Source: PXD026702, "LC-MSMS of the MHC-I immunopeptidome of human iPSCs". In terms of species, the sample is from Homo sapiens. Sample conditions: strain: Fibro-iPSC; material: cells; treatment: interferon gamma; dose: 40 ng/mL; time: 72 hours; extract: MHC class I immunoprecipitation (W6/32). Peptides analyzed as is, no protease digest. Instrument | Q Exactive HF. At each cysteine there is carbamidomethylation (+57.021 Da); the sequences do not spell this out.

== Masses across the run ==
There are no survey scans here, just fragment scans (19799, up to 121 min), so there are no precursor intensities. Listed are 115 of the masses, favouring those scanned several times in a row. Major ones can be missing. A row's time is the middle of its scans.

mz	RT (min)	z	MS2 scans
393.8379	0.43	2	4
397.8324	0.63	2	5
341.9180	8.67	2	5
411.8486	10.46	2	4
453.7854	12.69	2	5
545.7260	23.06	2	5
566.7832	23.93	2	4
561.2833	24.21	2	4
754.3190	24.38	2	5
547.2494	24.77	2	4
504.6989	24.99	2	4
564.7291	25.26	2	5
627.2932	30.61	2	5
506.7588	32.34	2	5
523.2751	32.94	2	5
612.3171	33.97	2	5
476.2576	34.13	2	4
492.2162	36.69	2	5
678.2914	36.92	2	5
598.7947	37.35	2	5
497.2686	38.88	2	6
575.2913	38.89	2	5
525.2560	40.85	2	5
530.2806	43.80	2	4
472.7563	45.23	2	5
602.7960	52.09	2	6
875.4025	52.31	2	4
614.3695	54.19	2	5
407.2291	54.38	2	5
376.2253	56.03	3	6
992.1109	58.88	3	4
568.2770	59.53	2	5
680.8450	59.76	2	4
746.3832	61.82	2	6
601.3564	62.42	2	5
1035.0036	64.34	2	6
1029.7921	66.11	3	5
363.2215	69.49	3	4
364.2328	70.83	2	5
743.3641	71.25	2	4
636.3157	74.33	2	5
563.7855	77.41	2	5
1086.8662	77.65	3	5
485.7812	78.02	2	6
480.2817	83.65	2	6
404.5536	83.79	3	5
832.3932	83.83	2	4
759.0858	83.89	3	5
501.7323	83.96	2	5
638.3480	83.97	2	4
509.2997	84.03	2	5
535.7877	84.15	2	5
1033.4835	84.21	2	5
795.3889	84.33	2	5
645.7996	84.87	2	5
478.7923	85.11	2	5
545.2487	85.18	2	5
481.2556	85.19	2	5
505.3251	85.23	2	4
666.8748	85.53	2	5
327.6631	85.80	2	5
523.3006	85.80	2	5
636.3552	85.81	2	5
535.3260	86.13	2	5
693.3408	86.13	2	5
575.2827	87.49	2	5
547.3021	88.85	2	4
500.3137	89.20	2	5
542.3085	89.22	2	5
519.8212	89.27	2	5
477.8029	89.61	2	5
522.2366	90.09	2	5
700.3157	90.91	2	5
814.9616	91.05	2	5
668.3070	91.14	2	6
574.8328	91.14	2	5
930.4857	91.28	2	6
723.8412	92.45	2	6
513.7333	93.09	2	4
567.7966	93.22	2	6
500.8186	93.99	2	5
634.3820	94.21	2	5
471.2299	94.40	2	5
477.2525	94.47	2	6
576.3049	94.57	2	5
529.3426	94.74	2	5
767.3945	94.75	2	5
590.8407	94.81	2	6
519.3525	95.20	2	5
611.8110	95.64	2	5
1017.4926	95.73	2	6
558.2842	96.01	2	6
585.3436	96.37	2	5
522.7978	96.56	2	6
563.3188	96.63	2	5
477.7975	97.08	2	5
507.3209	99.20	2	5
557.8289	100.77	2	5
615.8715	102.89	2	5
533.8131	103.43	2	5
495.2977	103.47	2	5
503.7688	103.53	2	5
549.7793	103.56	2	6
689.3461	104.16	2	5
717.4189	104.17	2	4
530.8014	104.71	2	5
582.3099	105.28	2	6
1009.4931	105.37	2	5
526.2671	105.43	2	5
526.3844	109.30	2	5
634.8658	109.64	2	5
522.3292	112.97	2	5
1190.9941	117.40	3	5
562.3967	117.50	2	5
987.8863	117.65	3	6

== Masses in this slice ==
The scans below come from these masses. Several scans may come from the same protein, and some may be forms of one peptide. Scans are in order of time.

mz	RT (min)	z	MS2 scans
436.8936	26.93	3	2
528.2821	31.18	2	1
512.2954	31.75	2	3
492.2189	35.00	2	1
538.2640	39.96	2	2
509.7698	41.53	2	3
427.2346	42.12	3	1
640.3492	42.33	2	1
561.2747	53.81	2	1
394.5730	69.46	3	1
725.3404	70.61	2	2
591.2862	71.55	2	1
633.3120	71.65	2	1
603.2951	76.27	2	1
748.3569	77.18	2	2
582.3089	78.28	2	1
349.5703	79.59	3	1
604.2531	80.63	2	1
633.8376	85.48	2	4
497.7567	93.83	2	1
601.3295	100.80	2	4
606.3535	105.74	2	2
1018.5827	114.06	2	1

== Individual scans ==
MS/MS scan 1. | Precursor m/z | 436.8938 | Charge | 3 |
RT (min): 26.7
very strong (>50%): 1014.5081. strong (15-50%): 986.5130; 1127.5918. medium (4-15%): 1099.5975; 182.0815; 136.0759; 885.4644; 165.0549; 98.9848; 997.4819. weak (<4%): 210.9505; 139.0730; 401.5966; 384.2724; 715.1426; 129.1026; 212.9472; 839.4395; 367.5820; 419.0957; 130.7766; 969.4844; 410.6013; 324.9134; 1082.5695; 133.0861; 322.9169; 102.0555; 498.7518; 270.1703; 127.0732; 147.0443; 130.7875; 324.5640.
Call: RKRDNTNEIY
Estimated probability: 0.90
Peak annotations:
- 1014.5081: b8
- 986.5130: a8
- 1127.5918: b9
- 1099.5975: a9
- 182.0815: y1
- 136.0759: imm. Y
- 885.4644: b7
- 997.4819: b8-NH3
- 102.0555: imm. E
- 498.7518: b8-H2O++

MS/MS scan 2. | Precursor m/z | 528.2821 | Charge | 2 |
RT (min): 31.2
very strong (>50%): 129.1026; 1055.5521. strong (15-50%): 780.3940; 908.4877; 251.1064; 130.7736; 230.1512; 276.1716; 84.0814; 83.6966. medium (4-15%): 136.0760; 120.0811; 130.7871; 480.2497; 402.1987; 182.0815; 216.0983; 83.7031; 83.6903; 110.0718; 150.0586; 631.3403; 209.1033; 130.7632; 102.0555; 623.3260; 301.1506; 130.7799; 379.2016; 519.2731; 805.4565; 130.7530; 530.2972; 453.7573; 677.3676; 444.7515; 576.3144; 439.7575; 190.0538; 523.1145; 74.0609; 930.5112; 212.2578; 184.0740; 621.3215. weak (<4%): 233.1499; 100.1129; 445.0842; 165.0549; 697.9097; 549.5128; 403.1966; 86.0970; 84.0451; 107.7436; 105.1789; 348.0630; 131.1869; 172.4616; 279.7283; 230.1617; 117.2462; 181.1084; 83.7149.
Call: FKSNVTKTM
Estimated probability: 0.99
Peak annotations:
- 1055.5521: precursor
- 780.3940: y7
- 908.4877: y8
- 251.1064: y2
- 276.1716: b2
- 84.0814: imm. K-NH3
- 120.0811: imm. F
- 480.2497: y4
- 402.1987: internal SNVT
- 150.0586: y1
- 301.1506: internal SNV
- 379.2016: y3
- 519.2731: precursor-H2O++
- 805.4565: b7
- 453.7573: b8++
- 677.3676: b6
- 444.7515: b8-H2O++
- 576.3144: b5
- 74.0609: imm. T

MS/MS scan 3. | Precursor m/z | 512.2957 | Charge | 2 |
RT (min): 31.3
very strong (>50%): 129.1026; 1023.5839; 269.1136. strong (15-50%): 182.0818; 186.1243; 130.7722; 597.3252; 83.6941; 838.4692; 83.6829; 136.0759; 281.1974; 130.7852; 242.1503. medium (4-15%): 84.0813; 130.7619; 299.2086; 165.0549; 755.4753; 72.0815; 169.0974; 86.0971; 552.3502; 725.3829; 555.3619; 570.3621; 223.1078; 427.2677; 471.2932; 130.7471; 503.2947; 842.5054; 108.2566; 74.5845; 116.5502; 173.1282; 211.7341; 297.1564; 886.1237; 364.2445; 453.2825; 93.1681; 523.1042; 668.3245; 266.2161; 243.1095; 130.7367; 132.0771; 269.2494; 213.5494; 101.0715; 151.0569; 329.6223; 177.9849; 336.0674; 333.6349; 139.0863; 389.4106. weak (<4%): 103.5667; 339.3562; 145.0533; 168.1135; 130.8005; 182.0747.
Call: GKLQKTVSY
Estimated probability: 0.99
Peak annotations:
- 1023.5839: precursor
- 269.1136: y2
- 182.0818: y1
- 186.1243: b2
- 597.3252: y5
- 838.4692: y7
- 136.0759: imm. Y
- 281.1974: b3-H2O
- 84.0813: imm. K-NH3
- 299.2086: b3
- 755.4753: b7
- 72.0815: imm. V
- 169.0974: b2-NH3
- 86.0971: imm. L/I
- 725.3829: y6
- 555.3619: b5
- 427.2677: b4
- 471.2932: internal LQKT
- 503.2947: precursor-H2O++
- 842.5054: b8
- 101.0715: imm. Q
- 168.1135: b2-H2O

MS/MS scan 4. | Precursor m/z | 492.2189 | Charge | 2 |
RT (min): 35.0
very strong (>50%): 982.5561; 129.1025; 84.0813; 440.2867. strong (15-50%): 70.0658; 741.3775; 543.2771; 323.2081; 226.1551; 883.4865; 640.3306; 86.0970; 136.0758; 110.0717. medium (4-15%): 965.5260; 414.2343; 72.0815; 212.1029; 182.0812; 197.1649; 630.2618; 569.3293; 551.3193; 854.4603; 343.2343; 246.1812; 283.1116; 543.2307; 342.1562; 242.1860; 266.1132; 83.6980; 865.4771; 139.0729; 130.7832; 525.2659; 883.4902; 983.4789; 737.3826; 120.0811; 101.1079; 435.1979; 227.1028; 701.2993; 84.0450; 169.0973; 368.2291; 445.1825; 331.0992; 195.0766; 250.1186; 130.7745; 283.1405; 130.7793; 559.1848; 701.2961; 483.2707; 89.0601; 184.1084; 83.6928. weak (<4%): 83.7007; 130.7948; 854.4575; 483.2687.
Call: NPAASSNHW
Estimated probability: 0.90
Peak annotations:
- 70.0658: imm. P
- 110.0717: imm. H
- 212.1029: b2
- 630.2618: y5
- 543.2307: y4
- 342.1562: y2
- 266.1132: b3-NH3
- 435.1979: y8++
- 701.2993: y6
- 195.0766: b2-NH3
- 283.1405: b3
- 184.1084: a2
Apparently also in the isolation window: KIGDEPPKV, 2+, precursor 491.78. Ions: b2 242.1860, y2 246.1812, y3 343.2343, b4 414.2343, y4 440.2867, b5 543.2771, y5 569.3293, b6 640.3306, b7 737.3826, y7 741.3775, y8 854.4603, b8 865.4771

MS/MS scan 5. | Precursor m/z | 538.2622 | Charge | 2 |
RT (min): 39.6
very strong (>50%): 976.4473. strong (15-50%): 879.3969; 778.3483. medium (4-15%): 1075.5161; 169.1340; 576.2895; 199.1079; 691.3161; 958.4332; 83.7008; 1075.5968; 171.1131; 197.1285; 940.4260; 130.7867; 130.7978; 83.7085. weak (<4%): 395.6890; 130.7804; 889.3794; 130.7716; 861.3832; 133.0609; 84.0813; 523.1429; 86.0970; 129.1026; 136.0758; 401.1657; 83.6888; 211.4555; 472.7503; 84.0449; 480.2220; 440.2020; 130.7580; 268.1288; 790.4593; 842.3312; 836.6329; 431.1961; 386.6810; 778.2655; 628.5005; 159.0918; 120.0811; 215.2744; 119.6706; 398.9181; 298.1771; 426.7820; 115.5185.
Call: VPTSDSQRW
Estimated probability: 0.99
Peak annotations:
- 976.4473: y8
- 879.3969: y7
- 778.3483: y6
- 1075.5161: precursor
- 169.1340: a2
- 576.2895: y4
- 199.1079: internal PT
- 691.3161: y5
- 958.4332: y8-H2O
- 171.1131: internal PT-CO
- 197.1285: b2
- 861.3832: y7-H2O
- 401.1657: internal PTSD
- 84.0449: imm. Q-NH3
- 440.2020: y7++
- 431.1961: y7-H2O++
- 159.0918: imm. W
- 298.1771: b3

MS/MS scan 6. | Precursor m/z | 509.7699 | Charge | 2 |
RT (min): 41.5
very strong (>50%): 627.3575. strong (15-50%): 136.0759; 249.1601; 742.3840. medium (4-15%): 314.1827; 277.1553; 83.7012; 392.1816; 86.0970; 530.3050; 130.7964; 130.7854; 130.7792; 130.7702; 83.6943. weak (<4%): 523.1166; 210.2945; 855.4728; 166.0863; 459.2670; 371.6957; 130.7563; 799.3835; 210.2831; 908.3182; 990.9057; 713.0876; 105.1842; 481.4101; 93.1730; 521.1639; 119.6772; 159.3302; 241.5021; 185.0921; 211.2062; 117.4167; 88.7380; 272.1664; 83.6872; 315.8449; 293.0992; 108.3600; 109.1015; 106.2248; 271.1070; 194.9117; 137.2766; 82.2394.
Call: YLDPAQRGV
Estimated probability: 0.99
Peak annotations:
- 627.3575: y6
- 136.0759: imm. Y
- 249.1601: a2
- 742.3840: y7
- 314.1827: y6++
- 277.1553: b2
- 392.1816: b3
- 86.0970: imm. L/I
- 530.3050: y5
- 855.4728: y8
- 459.2670: y4
- 371.6957: y7++

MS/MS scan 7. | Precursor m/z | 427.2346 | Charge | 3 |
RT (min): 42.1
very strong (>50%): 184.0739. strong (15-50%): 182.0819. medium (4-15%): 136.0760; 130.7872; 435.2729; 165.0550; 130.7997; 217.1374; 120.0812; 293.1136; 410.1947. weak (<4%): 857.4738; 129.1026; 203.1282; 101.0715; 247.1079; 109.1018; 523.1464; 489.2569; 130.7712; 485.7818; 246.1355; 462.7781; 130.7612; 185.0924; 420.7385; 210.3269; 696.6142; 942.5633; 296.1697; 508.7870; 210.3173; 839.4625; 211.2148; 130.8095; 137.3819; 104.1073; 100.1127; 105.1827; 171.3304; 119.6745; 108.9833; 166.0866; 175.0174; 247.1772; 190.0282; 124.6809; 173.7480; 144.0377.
Call: KKLSEPSSLQY
Estimated probability: 0.90
Peak annotations:
- 182.0819: y1
- 136.0760: imm. Y
- 293.1136: y2-NH3
- 857.4738: b8
- 129.1026: b2++
- 101.0715: imm. Q
- 485.7818: b9++
- 839.4625: b8-H2O

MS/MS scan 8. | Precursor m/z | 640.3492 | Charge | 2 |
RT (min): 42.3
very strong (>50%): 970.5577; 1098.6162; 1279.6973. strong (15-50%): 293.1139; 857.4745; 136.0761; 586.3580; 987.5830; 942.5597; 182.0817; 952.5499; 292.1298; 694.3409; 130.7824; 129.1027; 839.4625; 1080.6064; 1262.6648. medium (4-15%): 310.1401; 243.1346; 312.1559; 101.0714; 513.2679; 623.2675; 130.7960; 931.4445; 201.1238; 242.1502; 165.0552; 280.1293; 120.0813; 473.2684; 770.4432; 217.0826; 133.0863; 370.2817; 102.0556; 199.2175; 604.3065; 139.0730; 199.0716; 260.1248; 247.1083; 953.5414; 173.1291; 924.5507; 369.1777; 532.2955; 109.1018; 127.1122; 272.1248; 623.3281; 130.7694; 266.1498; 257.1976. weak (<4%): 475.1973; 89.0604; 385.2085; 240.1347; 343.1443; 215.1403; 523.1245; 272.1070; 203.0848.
Call: KKLSEPSSLQY
Estimated probability: 0.99
Peak annotations:
- 970.5577: b9
- 1098.6162: b10
- 1279.6973: precursor
- 293.1139: y2-NH3
- 857.4745: b8
- 136.0761: imm. Y
- 586.3580: b5
- 942.5597: a9
- 182.0817: y1
- 952.5499: b9-H2O
- 292.1298: y2-H2O
- 694.3409: y6
- 839.4625: b8-H2O
- 1080.6064: b10-H2O
- 310.1401: y2
- 101.0714: imm. Q
- 513.2679: internal PSSLQ
- 201.1238: internal LS
- 242.1502: internal LQ
- 770.4432: b7
- 217.0826: internal SE
- 370.2817: b3
- 102.0556: imm. E
- 199.0716: internal SE-H2O
- 173.1291: internal LS-CO
- 272.1248: internal PSS
- 257.1976: b2
- 385.2085: internal PSSL

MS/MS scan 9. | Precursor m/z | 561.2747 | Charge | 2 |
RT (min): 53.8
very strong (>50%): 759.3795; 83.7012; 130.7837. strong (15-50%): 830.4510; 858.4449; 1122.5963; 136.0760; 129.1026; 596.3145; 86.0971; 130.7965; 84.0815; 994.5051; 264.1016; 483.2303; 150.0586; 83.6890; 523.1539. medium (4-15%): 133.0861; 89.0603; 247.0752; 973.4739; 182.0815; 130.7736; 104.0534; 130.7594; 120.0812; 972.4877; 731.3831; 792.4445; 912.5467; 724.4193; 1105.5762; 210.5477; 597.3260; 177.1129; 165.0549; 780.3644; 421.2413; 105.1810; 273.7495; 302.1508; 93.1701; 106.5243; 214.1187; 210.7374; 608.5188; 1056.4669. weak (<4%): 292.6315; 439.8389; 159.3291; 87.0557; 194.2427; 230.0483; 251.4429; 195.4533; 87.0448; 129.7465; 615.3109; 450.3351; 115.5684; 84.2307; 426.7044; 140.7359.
Call: RPNDIYVNM
Estimated probability: 0.99
Peak annotations:
- 759.3795: b6
- 830.4510: a7
- 858.4449: b7
- 136.0760: imm. Y
- 596.3145: b5
- 86.0971: imm. L/I
- 264.1016: y2
- 483.2303: b4
- 150.0586: y1
- 247.0752: y2-NH3
- 104.0534: imm. M
- 972.4877: b8
- 731.3831: a6
- 87.0557: imm. N

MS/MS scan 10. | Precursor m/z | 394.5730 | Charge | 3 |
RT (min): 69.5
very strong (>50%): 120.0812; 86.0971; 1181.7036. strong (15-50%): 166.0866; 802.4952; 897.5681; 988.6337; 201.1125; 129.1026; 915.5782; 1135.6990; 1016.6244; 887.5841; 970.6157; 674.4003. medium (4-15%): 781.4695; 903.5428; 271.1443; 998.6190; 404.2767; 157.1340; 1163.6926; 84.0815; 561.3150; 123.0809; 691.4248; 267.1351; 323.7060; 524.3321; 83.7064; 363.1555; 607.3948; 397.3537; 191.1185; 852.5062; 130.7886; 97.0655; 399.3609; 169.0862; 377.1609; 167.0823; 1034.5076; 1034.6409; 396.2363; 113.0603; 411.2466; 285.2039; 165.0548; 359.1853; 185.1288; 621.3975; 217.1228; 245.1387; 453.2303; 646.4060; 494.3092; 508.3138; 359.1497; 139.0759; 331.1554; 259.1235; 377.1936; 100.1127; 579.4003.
Call: RKFEIKITF
Estimated probability: 0.99
Peak annotations:
- 120.0812: imm. F
- 86.0971: imm. L/I
- 1181.7036: precursor
- 166.0866: y1
- 802.4952: b6
- 897.5681: b7-H2O
- 988.6337: a8
- 915.5782: b7
- 1016.6244: b8
- 887.5841: a7
- 674.4003: b5
- 998.6190: b8-H2O
- 404.2767: a3
- 84.0815: imm. K-NH3
- 561.3150: b4
- 267.1351: y2
- 285.2039: b2
- 621.3975: y5
- 646.4060: a5
- 508.3138: y4

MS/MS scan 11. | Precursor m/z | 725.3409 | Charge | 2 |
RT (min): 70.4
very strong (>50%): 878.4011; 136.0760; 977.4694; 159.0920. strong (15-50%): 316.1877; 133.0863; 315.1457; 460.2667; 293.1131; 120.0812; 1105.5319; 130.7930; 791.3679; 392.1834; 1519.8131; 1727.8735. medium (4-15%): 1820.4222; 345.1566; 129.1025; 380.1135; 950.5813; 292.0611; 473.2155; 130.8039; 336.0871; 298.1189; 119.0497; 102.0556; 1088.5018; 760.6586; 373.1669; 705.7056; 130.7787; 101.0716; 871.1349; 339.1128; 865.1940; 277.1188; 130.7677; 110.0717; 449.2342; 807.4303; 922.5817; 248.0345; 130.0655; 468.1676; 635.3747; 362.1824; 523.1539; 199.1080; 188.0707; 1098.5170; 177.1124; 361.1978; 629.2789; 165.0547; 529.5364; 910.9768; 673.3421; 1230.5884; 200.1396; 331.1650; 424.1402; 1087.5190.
Call: SAWQVSSEDVRW
Estimated probability: 0.99
Peak annotations:
- 878.4011: y7
- 977.4694: y8
- 159.0920: imm. W
- 460.2667: y3
- 1105.5319: y9
- 791.3679: y6
- 345.1566: b3
- 473.2155: b4
- 102.0556: imm. E
- 1088.5018: y9-NH3
- 101.0716: imm. Q
- 361.1978: y2
- 1087.5190: y9-H2O

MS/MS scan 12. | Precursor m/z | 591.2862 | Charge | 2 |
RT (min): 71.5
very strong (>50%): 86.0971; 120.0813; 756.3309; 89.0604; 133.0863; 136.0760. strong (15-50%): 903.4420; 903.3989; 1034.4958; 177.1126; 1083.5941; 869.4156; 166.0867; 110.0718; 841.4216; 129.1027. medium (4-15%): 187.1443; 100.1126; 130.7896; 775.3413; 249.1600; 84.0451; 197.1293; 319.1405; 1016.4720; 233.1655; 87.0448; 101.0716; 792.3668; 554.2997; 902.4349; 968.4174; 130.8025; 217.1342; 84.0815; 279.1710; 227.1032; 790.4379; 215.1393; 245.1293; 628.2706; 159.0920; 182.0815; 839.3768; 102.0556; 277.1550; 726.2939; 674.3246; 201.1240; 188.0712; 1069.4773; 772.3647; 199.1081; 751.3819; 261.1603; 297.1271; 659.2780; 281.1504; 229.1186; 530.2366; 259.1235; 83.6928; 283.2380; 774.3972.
Call: FPEYTHQLF
Estimated probability: 0.99
Peak annotations:
- 86.0971: imm. L/I
- 120.0813: imm. F
- 756.3309: internal PEYTHQ
- 136.0760: imm. Y
- 903.3989: b7
- 1034.4958: y8
- 166.0867: y1
- 110.0718: imm. H
- 775.3413: b6
- 84.0451: imm. E-H2O
- 101.0716: imm. Q
- 217.1342: a2
- 279.1710: y2
- 245.1293: b2
- 628.2706: internal PEYTH
- 102.0556: imm. E
- 261.1603: y2-H2O
- 530.2366: internal YTHQ

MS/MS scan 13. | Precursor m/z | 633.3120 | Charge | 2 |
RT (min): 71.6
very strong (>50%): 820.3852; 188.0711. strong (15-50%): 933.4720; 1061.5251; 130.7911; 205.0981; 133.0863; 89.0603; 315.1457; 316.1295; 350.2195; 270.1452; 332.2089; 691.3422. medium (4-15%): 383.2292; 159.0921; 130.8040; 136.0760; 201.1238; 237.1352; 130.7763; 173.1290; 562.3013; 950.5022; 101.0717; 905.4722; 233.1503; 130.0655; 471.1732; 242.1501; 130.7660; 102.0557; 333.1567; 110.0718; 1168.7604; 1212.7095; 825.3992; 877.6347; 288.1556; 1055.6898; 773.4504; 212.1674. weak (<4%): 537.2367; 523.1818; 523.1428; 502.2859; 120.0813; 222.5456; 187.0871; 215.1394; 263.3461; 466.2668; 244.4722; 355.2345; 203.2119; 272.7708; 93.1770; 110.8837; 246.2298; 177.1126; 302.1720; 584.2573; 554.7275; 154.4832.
Call: HVLPDEELQW
Estimated probability: 0.99
Peak annotations:
- 820.3852: b7
- 933.4720: b8
- 1061.5251: b9
- 205.0981: y1
- 315.1457: y2-H2O
- 316.1295: y2-NH3
- 350.2195: b3
- 332.2089: b3-H2O
- 691.3422: b6
- 159.0921: imm. W
- 237.1352: b2
- 562.3013: b5
- 101.0717: imm. Q
- 905.4722: a8
- 471.1732: internal PDEE
- 242.1501: internal LQ
- 102.0557: imm. E
- 333.1567: y2
- 110.0718: imm. H
- 187.0871: y1-H2O
- 584.2573: internal PDEEL

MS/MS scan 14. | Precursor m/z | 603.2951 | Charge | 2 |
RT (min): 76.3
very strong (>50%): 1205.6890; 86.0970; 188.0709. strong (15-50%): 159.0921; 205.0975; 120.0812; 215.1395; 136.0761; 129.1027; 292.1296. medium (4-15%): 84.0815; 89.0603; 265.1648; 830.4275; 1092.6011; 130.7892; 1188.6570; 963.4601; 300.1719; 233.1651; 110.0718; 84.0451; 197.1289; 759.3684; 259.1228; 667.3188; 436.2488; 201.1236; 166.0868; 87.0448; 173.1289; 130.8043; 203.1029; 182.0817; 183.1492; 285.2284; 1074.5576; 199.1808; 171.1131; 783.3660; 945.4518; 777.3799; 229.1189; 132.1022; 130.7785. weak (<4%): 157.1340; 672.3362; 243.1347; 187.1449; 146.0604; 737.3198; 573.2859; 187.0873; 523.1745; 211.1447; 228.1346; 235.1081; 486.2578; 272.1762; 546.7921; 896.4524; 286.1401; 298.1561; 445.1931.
Call: EIWKEDLSW
Estimated probability: 0.90
Peak annotations:
- 86.0970: imm. L/I
- 159.0921: imm. W
- 205.0975: y1
- 215.1395: a2
- 292.1296: y2
- 84.0815: imm. K-NH3
- 963.4601: y7
- 84.0451: imm. E-H2O
- 759.3684: y6-H2O
- 783.3660: b6-H2O
- 945.4518: y7-H2O
- 777.3799: y6
- 243.1347: b2
- 187.0873: y1-H2O
- 486.2578: internal KEDL
- 896.4524: b7-H2O
- 445.1931: internal EDLS

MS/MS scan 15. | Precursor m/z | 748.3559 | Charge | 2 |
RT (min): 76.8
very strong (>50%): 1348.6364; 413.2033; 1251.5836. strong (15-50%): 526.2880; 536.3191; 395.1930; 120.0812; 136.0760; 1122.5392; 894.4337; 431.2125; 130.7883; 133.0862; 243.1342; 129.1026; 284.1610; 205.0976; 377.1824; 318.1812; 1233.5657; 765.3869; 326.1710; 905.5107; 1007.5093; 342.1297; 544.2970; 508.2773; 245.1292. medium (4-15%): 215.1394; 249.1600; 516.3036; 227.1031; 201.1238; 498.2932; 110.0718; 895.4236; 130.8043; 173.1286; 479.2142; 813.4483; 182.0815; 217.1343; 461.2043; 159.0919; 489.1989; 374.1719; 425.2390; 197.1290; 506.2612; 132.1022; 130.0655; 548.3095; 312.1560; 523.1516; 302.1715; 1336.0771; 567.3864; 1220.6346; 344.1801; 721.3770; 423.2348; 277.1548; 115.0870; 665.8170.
Call: FPEDLENDIRTF
Estimated probability: 0.99
Peak annotations:
- 1348.6364: y11
- 1251.5836: y10
- 536.3191: y4
- 120.0812: imm. F
- 1122.5392: y9
- 894.4337: y7
- 1233.5657: y10-H2O
- 765.3869: y6
- 1007.5093: y8
- 342.1297: internal PED
- 245.1292: b2
- 217.1343: a2
- 461.2043: a4
- 489.1989: b4
- 374.1719: b3
- 423.2348: y3
- 665.8170: b11++

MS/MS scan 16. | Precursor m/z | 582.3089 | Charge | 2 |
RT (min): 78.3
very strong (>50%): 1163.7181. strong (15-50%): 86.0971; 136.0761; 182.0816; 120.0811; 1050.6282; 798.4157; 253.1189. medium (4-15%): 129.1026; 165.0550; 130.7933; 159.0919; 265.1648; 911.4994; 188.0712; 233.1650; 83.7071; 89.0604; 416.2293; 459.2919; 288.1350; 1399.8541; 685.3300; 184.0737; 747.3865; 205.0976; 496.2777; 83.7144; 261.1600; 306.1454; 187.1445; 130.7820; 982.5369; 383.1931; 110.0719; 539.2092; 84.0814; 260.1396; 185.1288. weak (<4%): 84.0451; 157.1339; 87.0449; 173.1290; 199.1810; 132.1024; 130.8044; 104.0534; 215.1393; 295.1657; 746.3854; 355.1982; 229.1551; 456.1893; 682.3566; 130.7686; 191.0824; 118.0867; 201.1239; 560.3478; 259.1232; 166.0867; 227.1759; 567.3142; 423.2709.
Call: TKWPGDILAY
Estimated probability: 0.99
Peak annotations:
- 86.0971: imm. L/I
- 136.0761: imm. Y
- 182.0816: y1
- 798.4157: b7
- 253.1189: y2
- 159.0919: imm. W
- 911.4994: b8
- 416.2293: b3
- 685.3300: b6
- 496.2777: internal PGDIL
- 982.5369: b9
- 383.1931: internal PGDI
- 84.0814: imm. K-NH3
- 456.1893: internal WPGD
- 567.3142: internal PGDILA

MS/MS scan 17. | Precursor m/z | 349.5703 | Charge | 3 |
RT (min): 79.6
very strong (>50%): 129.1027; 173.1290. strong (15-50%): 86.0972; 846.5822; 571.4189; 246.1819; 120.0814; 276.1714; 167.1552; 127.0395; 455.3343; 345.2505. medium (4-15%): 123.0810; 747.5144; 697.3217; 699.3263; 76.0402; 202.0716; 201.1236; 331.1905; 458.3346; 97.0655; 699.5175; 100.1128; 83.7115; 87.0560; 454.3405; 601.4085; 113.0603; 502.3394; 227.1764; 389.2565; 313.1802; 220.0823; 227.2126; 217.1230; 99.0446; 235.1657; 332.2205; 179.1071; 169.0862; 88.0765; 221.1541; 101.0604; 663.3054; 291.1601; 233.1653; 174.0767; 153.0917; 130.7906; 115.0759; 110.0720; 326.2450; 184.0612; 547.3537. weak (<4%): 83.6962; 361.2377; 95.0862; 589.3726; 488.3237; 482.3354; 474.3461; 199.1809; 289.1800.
Call: SLFKLIVKV
Estimated probability: 0.99
Peak annotations:
- 173.1290: y3++
- 86.0972: imm. L/I
- 846.5822: y7
- 571.4189: y5
- 246.1819: y2
- 120.0814: imm. F
- 345.2505: y3
- 201.1236: b2
- 458.3346: y4
- 699.5175: y6
- 454.3405: internal KLIV
- 502.3394: internal LFKL
- 389.2565: internal LFK
- 326.2450: internal LIV
- 589.3726: b5

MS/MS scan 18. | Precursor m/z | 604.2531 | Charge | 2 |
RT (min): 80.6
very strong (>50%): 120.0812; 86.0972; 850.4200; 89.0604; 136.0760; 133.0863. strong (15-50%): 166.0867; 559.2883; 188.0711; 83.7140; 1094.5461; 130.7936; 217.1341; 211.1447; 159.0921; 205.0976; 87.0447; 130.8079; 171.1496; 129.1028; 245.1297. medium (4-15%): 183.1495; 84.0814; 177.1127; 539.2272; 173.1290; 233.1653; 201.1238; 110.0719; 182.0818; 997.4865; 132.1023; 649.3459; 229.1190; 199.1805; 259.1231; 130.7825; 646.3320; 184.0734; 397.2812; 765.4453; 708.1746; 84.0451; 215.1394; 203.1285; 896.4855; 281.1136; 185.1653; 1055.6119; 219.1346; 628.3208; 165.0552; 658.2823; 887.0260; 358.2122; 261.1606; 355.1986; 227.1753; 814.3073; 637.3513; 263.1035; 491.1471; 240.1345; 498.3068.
Call: no confident match

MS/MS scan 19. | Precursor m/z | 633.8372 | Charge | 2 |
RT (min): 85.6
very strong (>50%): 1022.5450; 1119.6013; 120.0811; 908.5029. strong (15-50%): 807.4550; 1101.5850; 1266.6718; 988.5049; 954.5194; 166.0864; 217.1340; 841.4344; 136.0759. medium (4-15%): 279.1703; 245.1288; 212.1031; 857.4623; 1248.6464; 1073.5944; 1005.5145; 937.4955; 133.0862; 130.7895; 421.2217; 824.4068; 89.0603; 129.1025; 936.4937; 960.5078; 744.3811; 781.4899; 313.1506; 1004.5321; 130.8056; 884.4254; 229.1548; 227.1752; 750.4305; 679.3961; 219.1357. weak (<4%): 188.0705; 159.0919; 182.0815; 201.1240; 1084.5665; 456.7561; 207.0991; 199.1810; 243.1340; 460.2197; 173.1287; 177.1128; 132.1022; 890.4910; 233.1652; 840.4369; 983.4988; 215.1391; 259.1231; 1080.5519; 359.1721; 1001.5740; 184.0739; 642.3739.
Call: FPNTGARIMLF
Estimated probability: 0.99
Peak annotations:
- 1022.5450: y9
- 1119.6013: y10
- 120.0811: imm. F
- 908.5029: y8
- 807.4550: y7
- 1101.5850: b10
- 1266.6718: precursor
- 988.5049: b9
- 166.0864: y1
- 217.1340: a2
- 279.1703: y2
- 245.1288: b2
- 212.1031: internal PN
- 857.4623: b8
- 1073.5944: a10
- 1005.5145: y9-NH3
- 960.5078: a9
- 744.3811: b7
- 313.1506: internal PNT
- 1004.5321: y9-H2O
- 750.4305: y6
- 679.3961: y5
- 1084.5665: b10-NH3
- 460.2197: b4
- 890.4910: y8-H2O
- 840.4369: b8-NH3
- 359.1721: b3

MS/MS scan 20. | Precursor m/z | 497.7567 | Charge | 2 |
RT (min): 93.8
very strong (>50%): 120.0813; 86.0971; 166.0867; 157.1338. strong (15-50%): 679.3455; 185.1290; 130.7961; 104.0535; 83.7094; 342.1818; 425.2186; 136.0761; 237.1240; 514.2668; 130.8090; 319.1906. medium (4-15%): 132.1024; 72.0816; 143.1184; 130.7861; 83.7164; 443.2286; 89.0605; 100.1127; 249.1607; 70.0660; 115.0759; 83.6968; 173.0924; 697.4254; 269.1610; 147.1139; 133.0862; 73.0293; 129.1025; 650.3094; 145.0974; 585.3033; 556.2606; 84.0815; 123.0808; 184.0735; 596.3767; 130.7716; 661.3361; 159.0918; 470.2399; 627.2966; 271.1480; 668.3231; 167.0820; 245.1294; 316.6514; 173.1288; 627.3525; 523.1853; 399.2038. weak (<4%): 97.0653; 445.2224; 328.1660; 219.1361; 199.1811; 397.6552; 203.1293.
Call: ALMPPFTAF
Estimated probability: 0.98
Peak annotations:
- 120.0813: imm. F
- 86.0971: imm. L/I
- 166.0867: y1
- 157.1338: a2
- 679.3455: y6
- 185.1290: b2
- 104.0535: imm. M
- 342.1818: internal LMP
- 237.1240: y2
- 514.2668: internal PPFTA
- 443.2286: internal PPFT
- 70.0660: imm. P
- 173.0924: internal TA
- 145.0974: internal TA-CO
- 661.3361: y6-H2O
- 245.1294: internal LM

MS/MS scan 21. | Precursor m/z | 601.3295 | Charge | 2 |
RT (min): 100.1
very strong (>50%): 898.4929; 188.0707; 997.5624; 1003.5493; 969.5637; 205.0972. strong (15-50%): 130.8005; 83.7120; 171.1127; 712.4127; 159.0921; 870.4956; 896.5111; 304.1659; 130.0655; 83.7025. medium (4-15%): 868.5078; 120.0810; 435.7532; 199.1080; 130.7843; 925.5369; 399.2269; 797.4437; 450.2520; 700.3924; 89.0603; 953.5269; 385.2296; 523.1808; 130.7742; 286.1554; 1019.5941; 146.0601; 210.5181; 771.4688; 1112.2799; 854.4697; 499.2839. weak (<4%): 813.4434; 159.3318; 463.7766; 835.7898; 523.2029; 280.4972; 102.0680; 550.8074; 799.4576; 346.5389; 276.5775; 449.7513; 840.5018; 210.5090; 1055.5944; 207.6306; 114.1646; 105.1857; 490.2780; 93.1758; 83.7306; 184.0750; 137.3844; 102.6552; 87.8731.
Call: TPPRLFWVW
Estimated probability: 0.99
Peak annotations:
- 898.4929: b7
- 997.5624: b8
- 1003.5493: y7
- 969.5637: a8
- 205.0972: y1
- 171.1127: a2
- 712.4127: b6
- 159.0921: imm. W
- 870.4956: a7
- 304.1659: y2
- 120.0810: imm. F
- 199.1080: b2
- 797.4437: internal PPRLFW
- 700.3924: internal PRLFW
- 286.1554: y2-H2O
- 499.2839: b8++
- 550.8074: y8++
- 799.4576: internal PRLFWV
- 449.7513: b7++
- 490.2780: b8-H2O++

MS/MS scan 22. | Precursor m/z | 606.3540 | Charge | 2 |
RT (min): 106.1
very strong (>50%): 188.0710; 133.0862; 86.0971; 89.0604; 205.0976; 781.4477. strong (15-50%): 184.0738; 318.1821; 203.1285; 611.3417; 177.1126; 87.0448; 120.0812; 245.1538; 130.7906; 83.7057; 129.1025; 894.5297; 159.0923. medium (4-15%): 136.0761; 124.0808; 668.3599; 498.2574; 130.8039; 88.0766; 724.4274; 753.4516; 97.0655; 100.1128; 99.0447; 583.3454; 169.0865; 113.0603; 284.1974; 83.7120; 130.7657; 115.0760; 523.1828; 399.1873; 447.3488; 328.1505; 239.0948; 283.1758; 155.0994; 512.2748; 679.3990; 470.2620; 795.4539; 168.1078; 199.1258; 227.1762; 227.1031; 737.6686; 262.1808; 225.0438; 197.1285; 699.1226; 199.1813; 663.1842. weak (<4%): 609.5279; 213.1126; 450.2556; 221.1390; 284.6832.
Call: LPETAVIGLLW
Estimated probability: 0.99
Peak annotations:
- 86.0971: imm. L/I
- 205.0976: y1
- 781.4477: b8
- 318.1821: y2
- 611.3417: b6
- 894.5297: b9
- 159.0923: imm. W
- 498.2574: internal PETAV
- 724.4274: b7
- 753.4516: a8
- 583.3454: a6
- 284.1974: internal AVI
- 399.1873: internal PETA
- 328.1505: internal PET
- 512.2748: b5

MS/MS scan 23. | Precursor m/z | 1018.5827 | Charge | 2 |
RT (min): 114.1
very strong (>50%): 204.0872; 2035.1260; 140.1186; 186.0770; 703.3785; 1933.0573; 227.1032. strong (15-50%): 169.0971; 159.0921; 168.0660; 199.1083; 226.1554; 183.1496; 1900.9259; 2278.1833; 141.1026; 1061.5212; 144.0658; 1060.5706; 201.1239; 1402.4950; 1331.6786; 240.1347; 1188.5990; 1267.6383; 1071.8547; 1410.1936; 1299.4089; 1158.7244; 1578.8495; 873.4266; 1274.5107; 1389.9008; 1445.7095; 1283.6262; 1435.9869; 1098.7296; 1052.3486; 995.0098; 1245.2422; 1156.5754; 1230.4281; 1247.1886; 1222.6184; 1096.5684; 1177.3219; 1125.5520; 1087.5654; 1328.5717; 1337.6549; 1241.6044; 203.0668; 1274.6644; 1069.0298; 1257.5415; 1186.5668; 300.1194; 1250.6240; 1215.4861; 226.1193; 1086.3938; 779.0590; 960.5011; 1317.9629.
Call: no confident match

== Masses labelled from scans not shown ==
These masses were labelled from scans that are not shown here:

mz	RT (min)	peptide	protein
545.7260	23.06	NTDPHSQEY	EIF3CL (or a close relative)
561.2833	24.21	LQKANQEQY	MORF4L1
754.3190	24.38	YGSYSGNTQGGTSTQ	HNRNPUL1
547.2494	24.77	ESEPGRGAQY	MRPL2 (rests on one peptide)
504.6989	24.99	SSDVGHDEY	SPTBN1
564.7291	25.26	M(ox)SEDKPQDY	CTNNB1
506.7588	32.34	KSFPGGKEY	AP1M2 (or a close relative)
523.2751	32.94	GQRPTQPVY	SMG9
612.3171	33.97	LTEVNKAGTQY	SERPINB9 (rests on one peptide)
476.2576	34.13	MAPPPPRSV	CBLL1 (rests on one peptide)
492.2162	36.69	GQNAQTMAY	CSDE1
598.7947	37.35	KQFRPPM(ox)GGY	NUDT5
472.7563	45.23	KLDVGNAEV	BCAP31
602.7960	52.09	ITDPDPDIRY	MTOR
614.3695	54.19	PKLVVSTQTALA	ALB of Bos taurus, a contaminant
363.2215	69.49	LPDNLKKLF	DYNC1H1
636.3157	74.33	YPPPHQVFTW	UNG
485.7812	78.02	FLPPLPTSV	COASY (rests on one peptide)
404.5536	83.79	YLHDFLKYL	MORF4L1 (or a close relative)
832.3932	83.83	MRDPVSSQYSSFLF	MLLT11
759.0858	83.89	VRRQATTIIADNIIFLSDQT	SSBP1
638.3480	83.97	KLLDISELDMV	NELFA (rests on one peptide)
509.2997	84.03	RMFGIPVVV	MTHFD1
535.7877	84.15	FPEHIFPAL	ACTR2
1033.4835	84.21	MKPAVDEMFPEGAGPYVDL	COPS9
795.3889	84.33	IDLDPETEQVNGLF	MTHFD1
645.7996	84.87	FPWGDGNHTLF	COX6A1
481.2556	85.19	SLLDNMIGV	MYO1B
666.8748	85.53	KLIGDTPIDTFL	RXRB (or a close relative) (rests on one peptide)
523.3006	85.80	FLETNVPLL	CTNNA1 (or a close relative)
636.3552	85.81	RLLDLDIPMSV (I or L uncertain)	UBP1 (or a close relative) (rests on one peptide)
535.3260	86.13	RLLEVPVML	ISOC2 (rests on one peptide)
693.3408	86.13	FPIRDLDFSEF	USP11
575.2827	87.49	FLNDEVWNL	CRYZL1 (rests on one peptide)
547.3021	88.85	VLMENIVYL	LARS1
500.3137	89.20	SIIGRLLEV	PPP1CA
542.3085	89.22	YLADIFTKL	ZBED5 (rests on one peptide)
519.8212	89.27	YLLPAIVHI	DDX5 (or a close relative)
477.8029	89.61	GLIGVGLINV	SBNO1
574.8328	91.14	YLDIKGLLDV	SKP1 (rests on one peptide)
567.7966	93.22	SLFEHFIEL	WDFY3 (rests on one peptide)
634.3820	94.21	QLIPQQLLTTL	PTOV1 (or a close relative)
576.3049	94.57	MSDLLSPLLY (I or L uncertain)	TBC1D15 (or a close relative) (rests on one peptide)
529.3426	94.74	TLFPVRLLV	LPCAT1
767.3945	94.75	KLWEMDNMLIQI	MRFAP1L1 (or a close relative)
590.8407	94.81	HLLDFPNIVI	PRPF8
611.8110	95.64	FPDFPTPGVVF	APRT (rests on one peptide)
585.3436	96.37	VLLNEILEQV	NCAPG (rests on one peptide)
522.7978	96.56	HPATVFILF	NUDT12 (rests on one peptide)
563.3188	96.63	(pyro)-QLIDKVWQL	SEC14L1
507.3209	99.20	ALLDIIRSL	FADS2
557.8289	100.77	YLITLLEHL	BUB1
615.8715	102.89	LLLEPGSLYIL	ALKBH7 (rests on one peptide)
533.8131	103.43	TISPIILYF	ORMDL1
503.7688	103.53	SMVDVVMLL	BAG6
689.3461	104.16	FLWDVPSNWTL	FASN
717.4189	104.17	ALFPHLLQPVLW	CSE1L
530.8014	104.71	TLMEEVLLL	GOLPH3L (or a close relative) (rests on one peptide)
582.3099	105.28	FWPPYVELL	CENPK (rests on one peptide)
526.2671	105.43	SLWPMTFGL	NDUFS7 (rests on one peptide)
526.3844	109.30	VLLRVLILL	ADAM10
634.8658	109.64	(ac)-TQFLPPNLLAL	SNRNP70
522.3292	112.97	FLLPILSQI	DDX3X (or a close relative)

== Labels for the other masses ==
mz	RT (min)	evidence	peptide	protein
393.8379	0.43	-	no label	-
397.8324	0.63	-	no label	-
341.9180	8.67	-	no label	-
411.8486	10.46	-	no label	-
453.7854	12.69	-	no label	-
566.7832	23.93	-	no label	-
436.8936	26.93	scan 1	RKRDNTNEIY	ITGB1
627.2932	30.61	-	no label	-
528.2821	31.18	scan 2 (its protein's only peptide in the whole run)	FKSNVTKTM	PRELID1 (rests on one peptide)
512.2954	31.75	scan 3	GKLQKTVSY	SKIL
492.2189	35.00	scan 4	NPAASSNHW	TTK
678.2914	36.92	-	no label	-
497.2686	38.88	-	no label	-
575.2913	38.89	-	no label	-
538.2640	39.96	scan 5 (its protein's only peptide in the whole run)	VPTSDSQRW	ARC (rests on one peptide)
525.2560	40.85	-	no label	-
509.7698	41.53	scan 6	YLDPAQRGV	METTL26
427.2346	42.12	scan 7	KKLSEPSSLQY	HMGCR
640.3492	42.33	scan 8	KKLSEPSSLQY	HMGCR
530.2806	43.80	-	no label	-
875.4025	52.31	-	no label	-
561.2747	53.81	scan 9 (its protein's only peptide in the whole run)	RPNDIYVNM	POP7 (rests on one peptide)
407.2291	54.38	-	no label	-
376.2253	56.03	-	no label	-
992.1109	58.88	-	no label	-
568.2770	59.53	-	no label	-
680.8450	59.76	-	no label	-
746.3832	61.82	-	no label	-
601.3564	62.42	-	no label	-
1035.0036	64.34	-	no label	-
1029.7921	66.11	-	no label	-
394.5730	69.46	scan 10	RKFEIKITF	HSPG2
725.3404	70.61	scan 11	SAWQVSSEDVRW	LAS1L
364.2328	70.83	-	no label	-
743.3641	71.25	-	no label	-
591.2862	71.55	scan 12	FPEYTHQLF	HAT1
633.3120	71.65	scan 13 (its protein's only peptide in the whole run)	HVLPDEELQW	SIGMAR1 (rests on one peptide)
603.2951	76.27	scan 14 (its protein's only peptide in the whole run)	EIWKEDLSW	TTC33 (rests on one peptide)
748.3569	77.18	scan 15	FPEDLENDIRTF	HAT1
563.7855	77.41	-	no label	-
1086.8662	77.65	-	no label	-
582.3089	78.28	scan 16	TKWPGDILAY	ABCF2
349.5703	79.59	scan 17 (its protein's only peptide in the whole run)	SLFKLIVKV	RIF1 (rests on one peptide)
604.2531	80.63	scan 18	no label	-
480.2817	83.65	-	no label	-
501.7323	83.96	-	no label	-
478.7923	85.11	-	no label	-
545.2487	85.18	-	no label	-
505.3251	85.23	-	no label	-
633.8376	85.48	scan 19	FPNTGARIMLF	SEC23B
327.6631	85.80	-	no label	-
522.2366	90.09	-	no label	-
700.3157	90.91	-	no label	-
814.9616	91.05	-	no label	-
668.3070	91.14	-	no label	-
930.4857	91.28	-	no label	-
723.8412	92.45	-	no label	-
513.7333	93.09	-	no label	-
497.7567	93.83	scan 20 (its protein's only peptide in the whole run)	ALMPPFTAF	NEK2 (rests on one peptide)
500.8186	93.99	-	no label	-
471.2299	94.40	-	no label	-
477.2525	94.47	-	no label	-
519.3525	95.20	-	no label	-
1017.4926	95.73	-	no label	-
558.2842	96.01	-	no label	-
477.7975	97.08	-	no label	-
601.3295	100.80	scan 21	TPPRLFWVW	LGALS3BP
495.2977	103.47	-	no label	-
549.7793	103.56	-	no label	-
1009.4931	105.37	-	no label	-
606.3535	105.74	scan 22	LPETAVIGLLW	BZW2
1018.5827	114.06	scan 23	no label	-
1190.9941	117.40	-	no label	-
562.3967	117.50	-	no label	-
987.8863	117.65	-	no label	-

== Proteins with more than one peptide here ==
- Scans 12 and 15: 2 peptides of Histone acetyltransferase type B catalytic subunit (HAT1, O14929). These scans cover residues 40-60 of its 419 residues.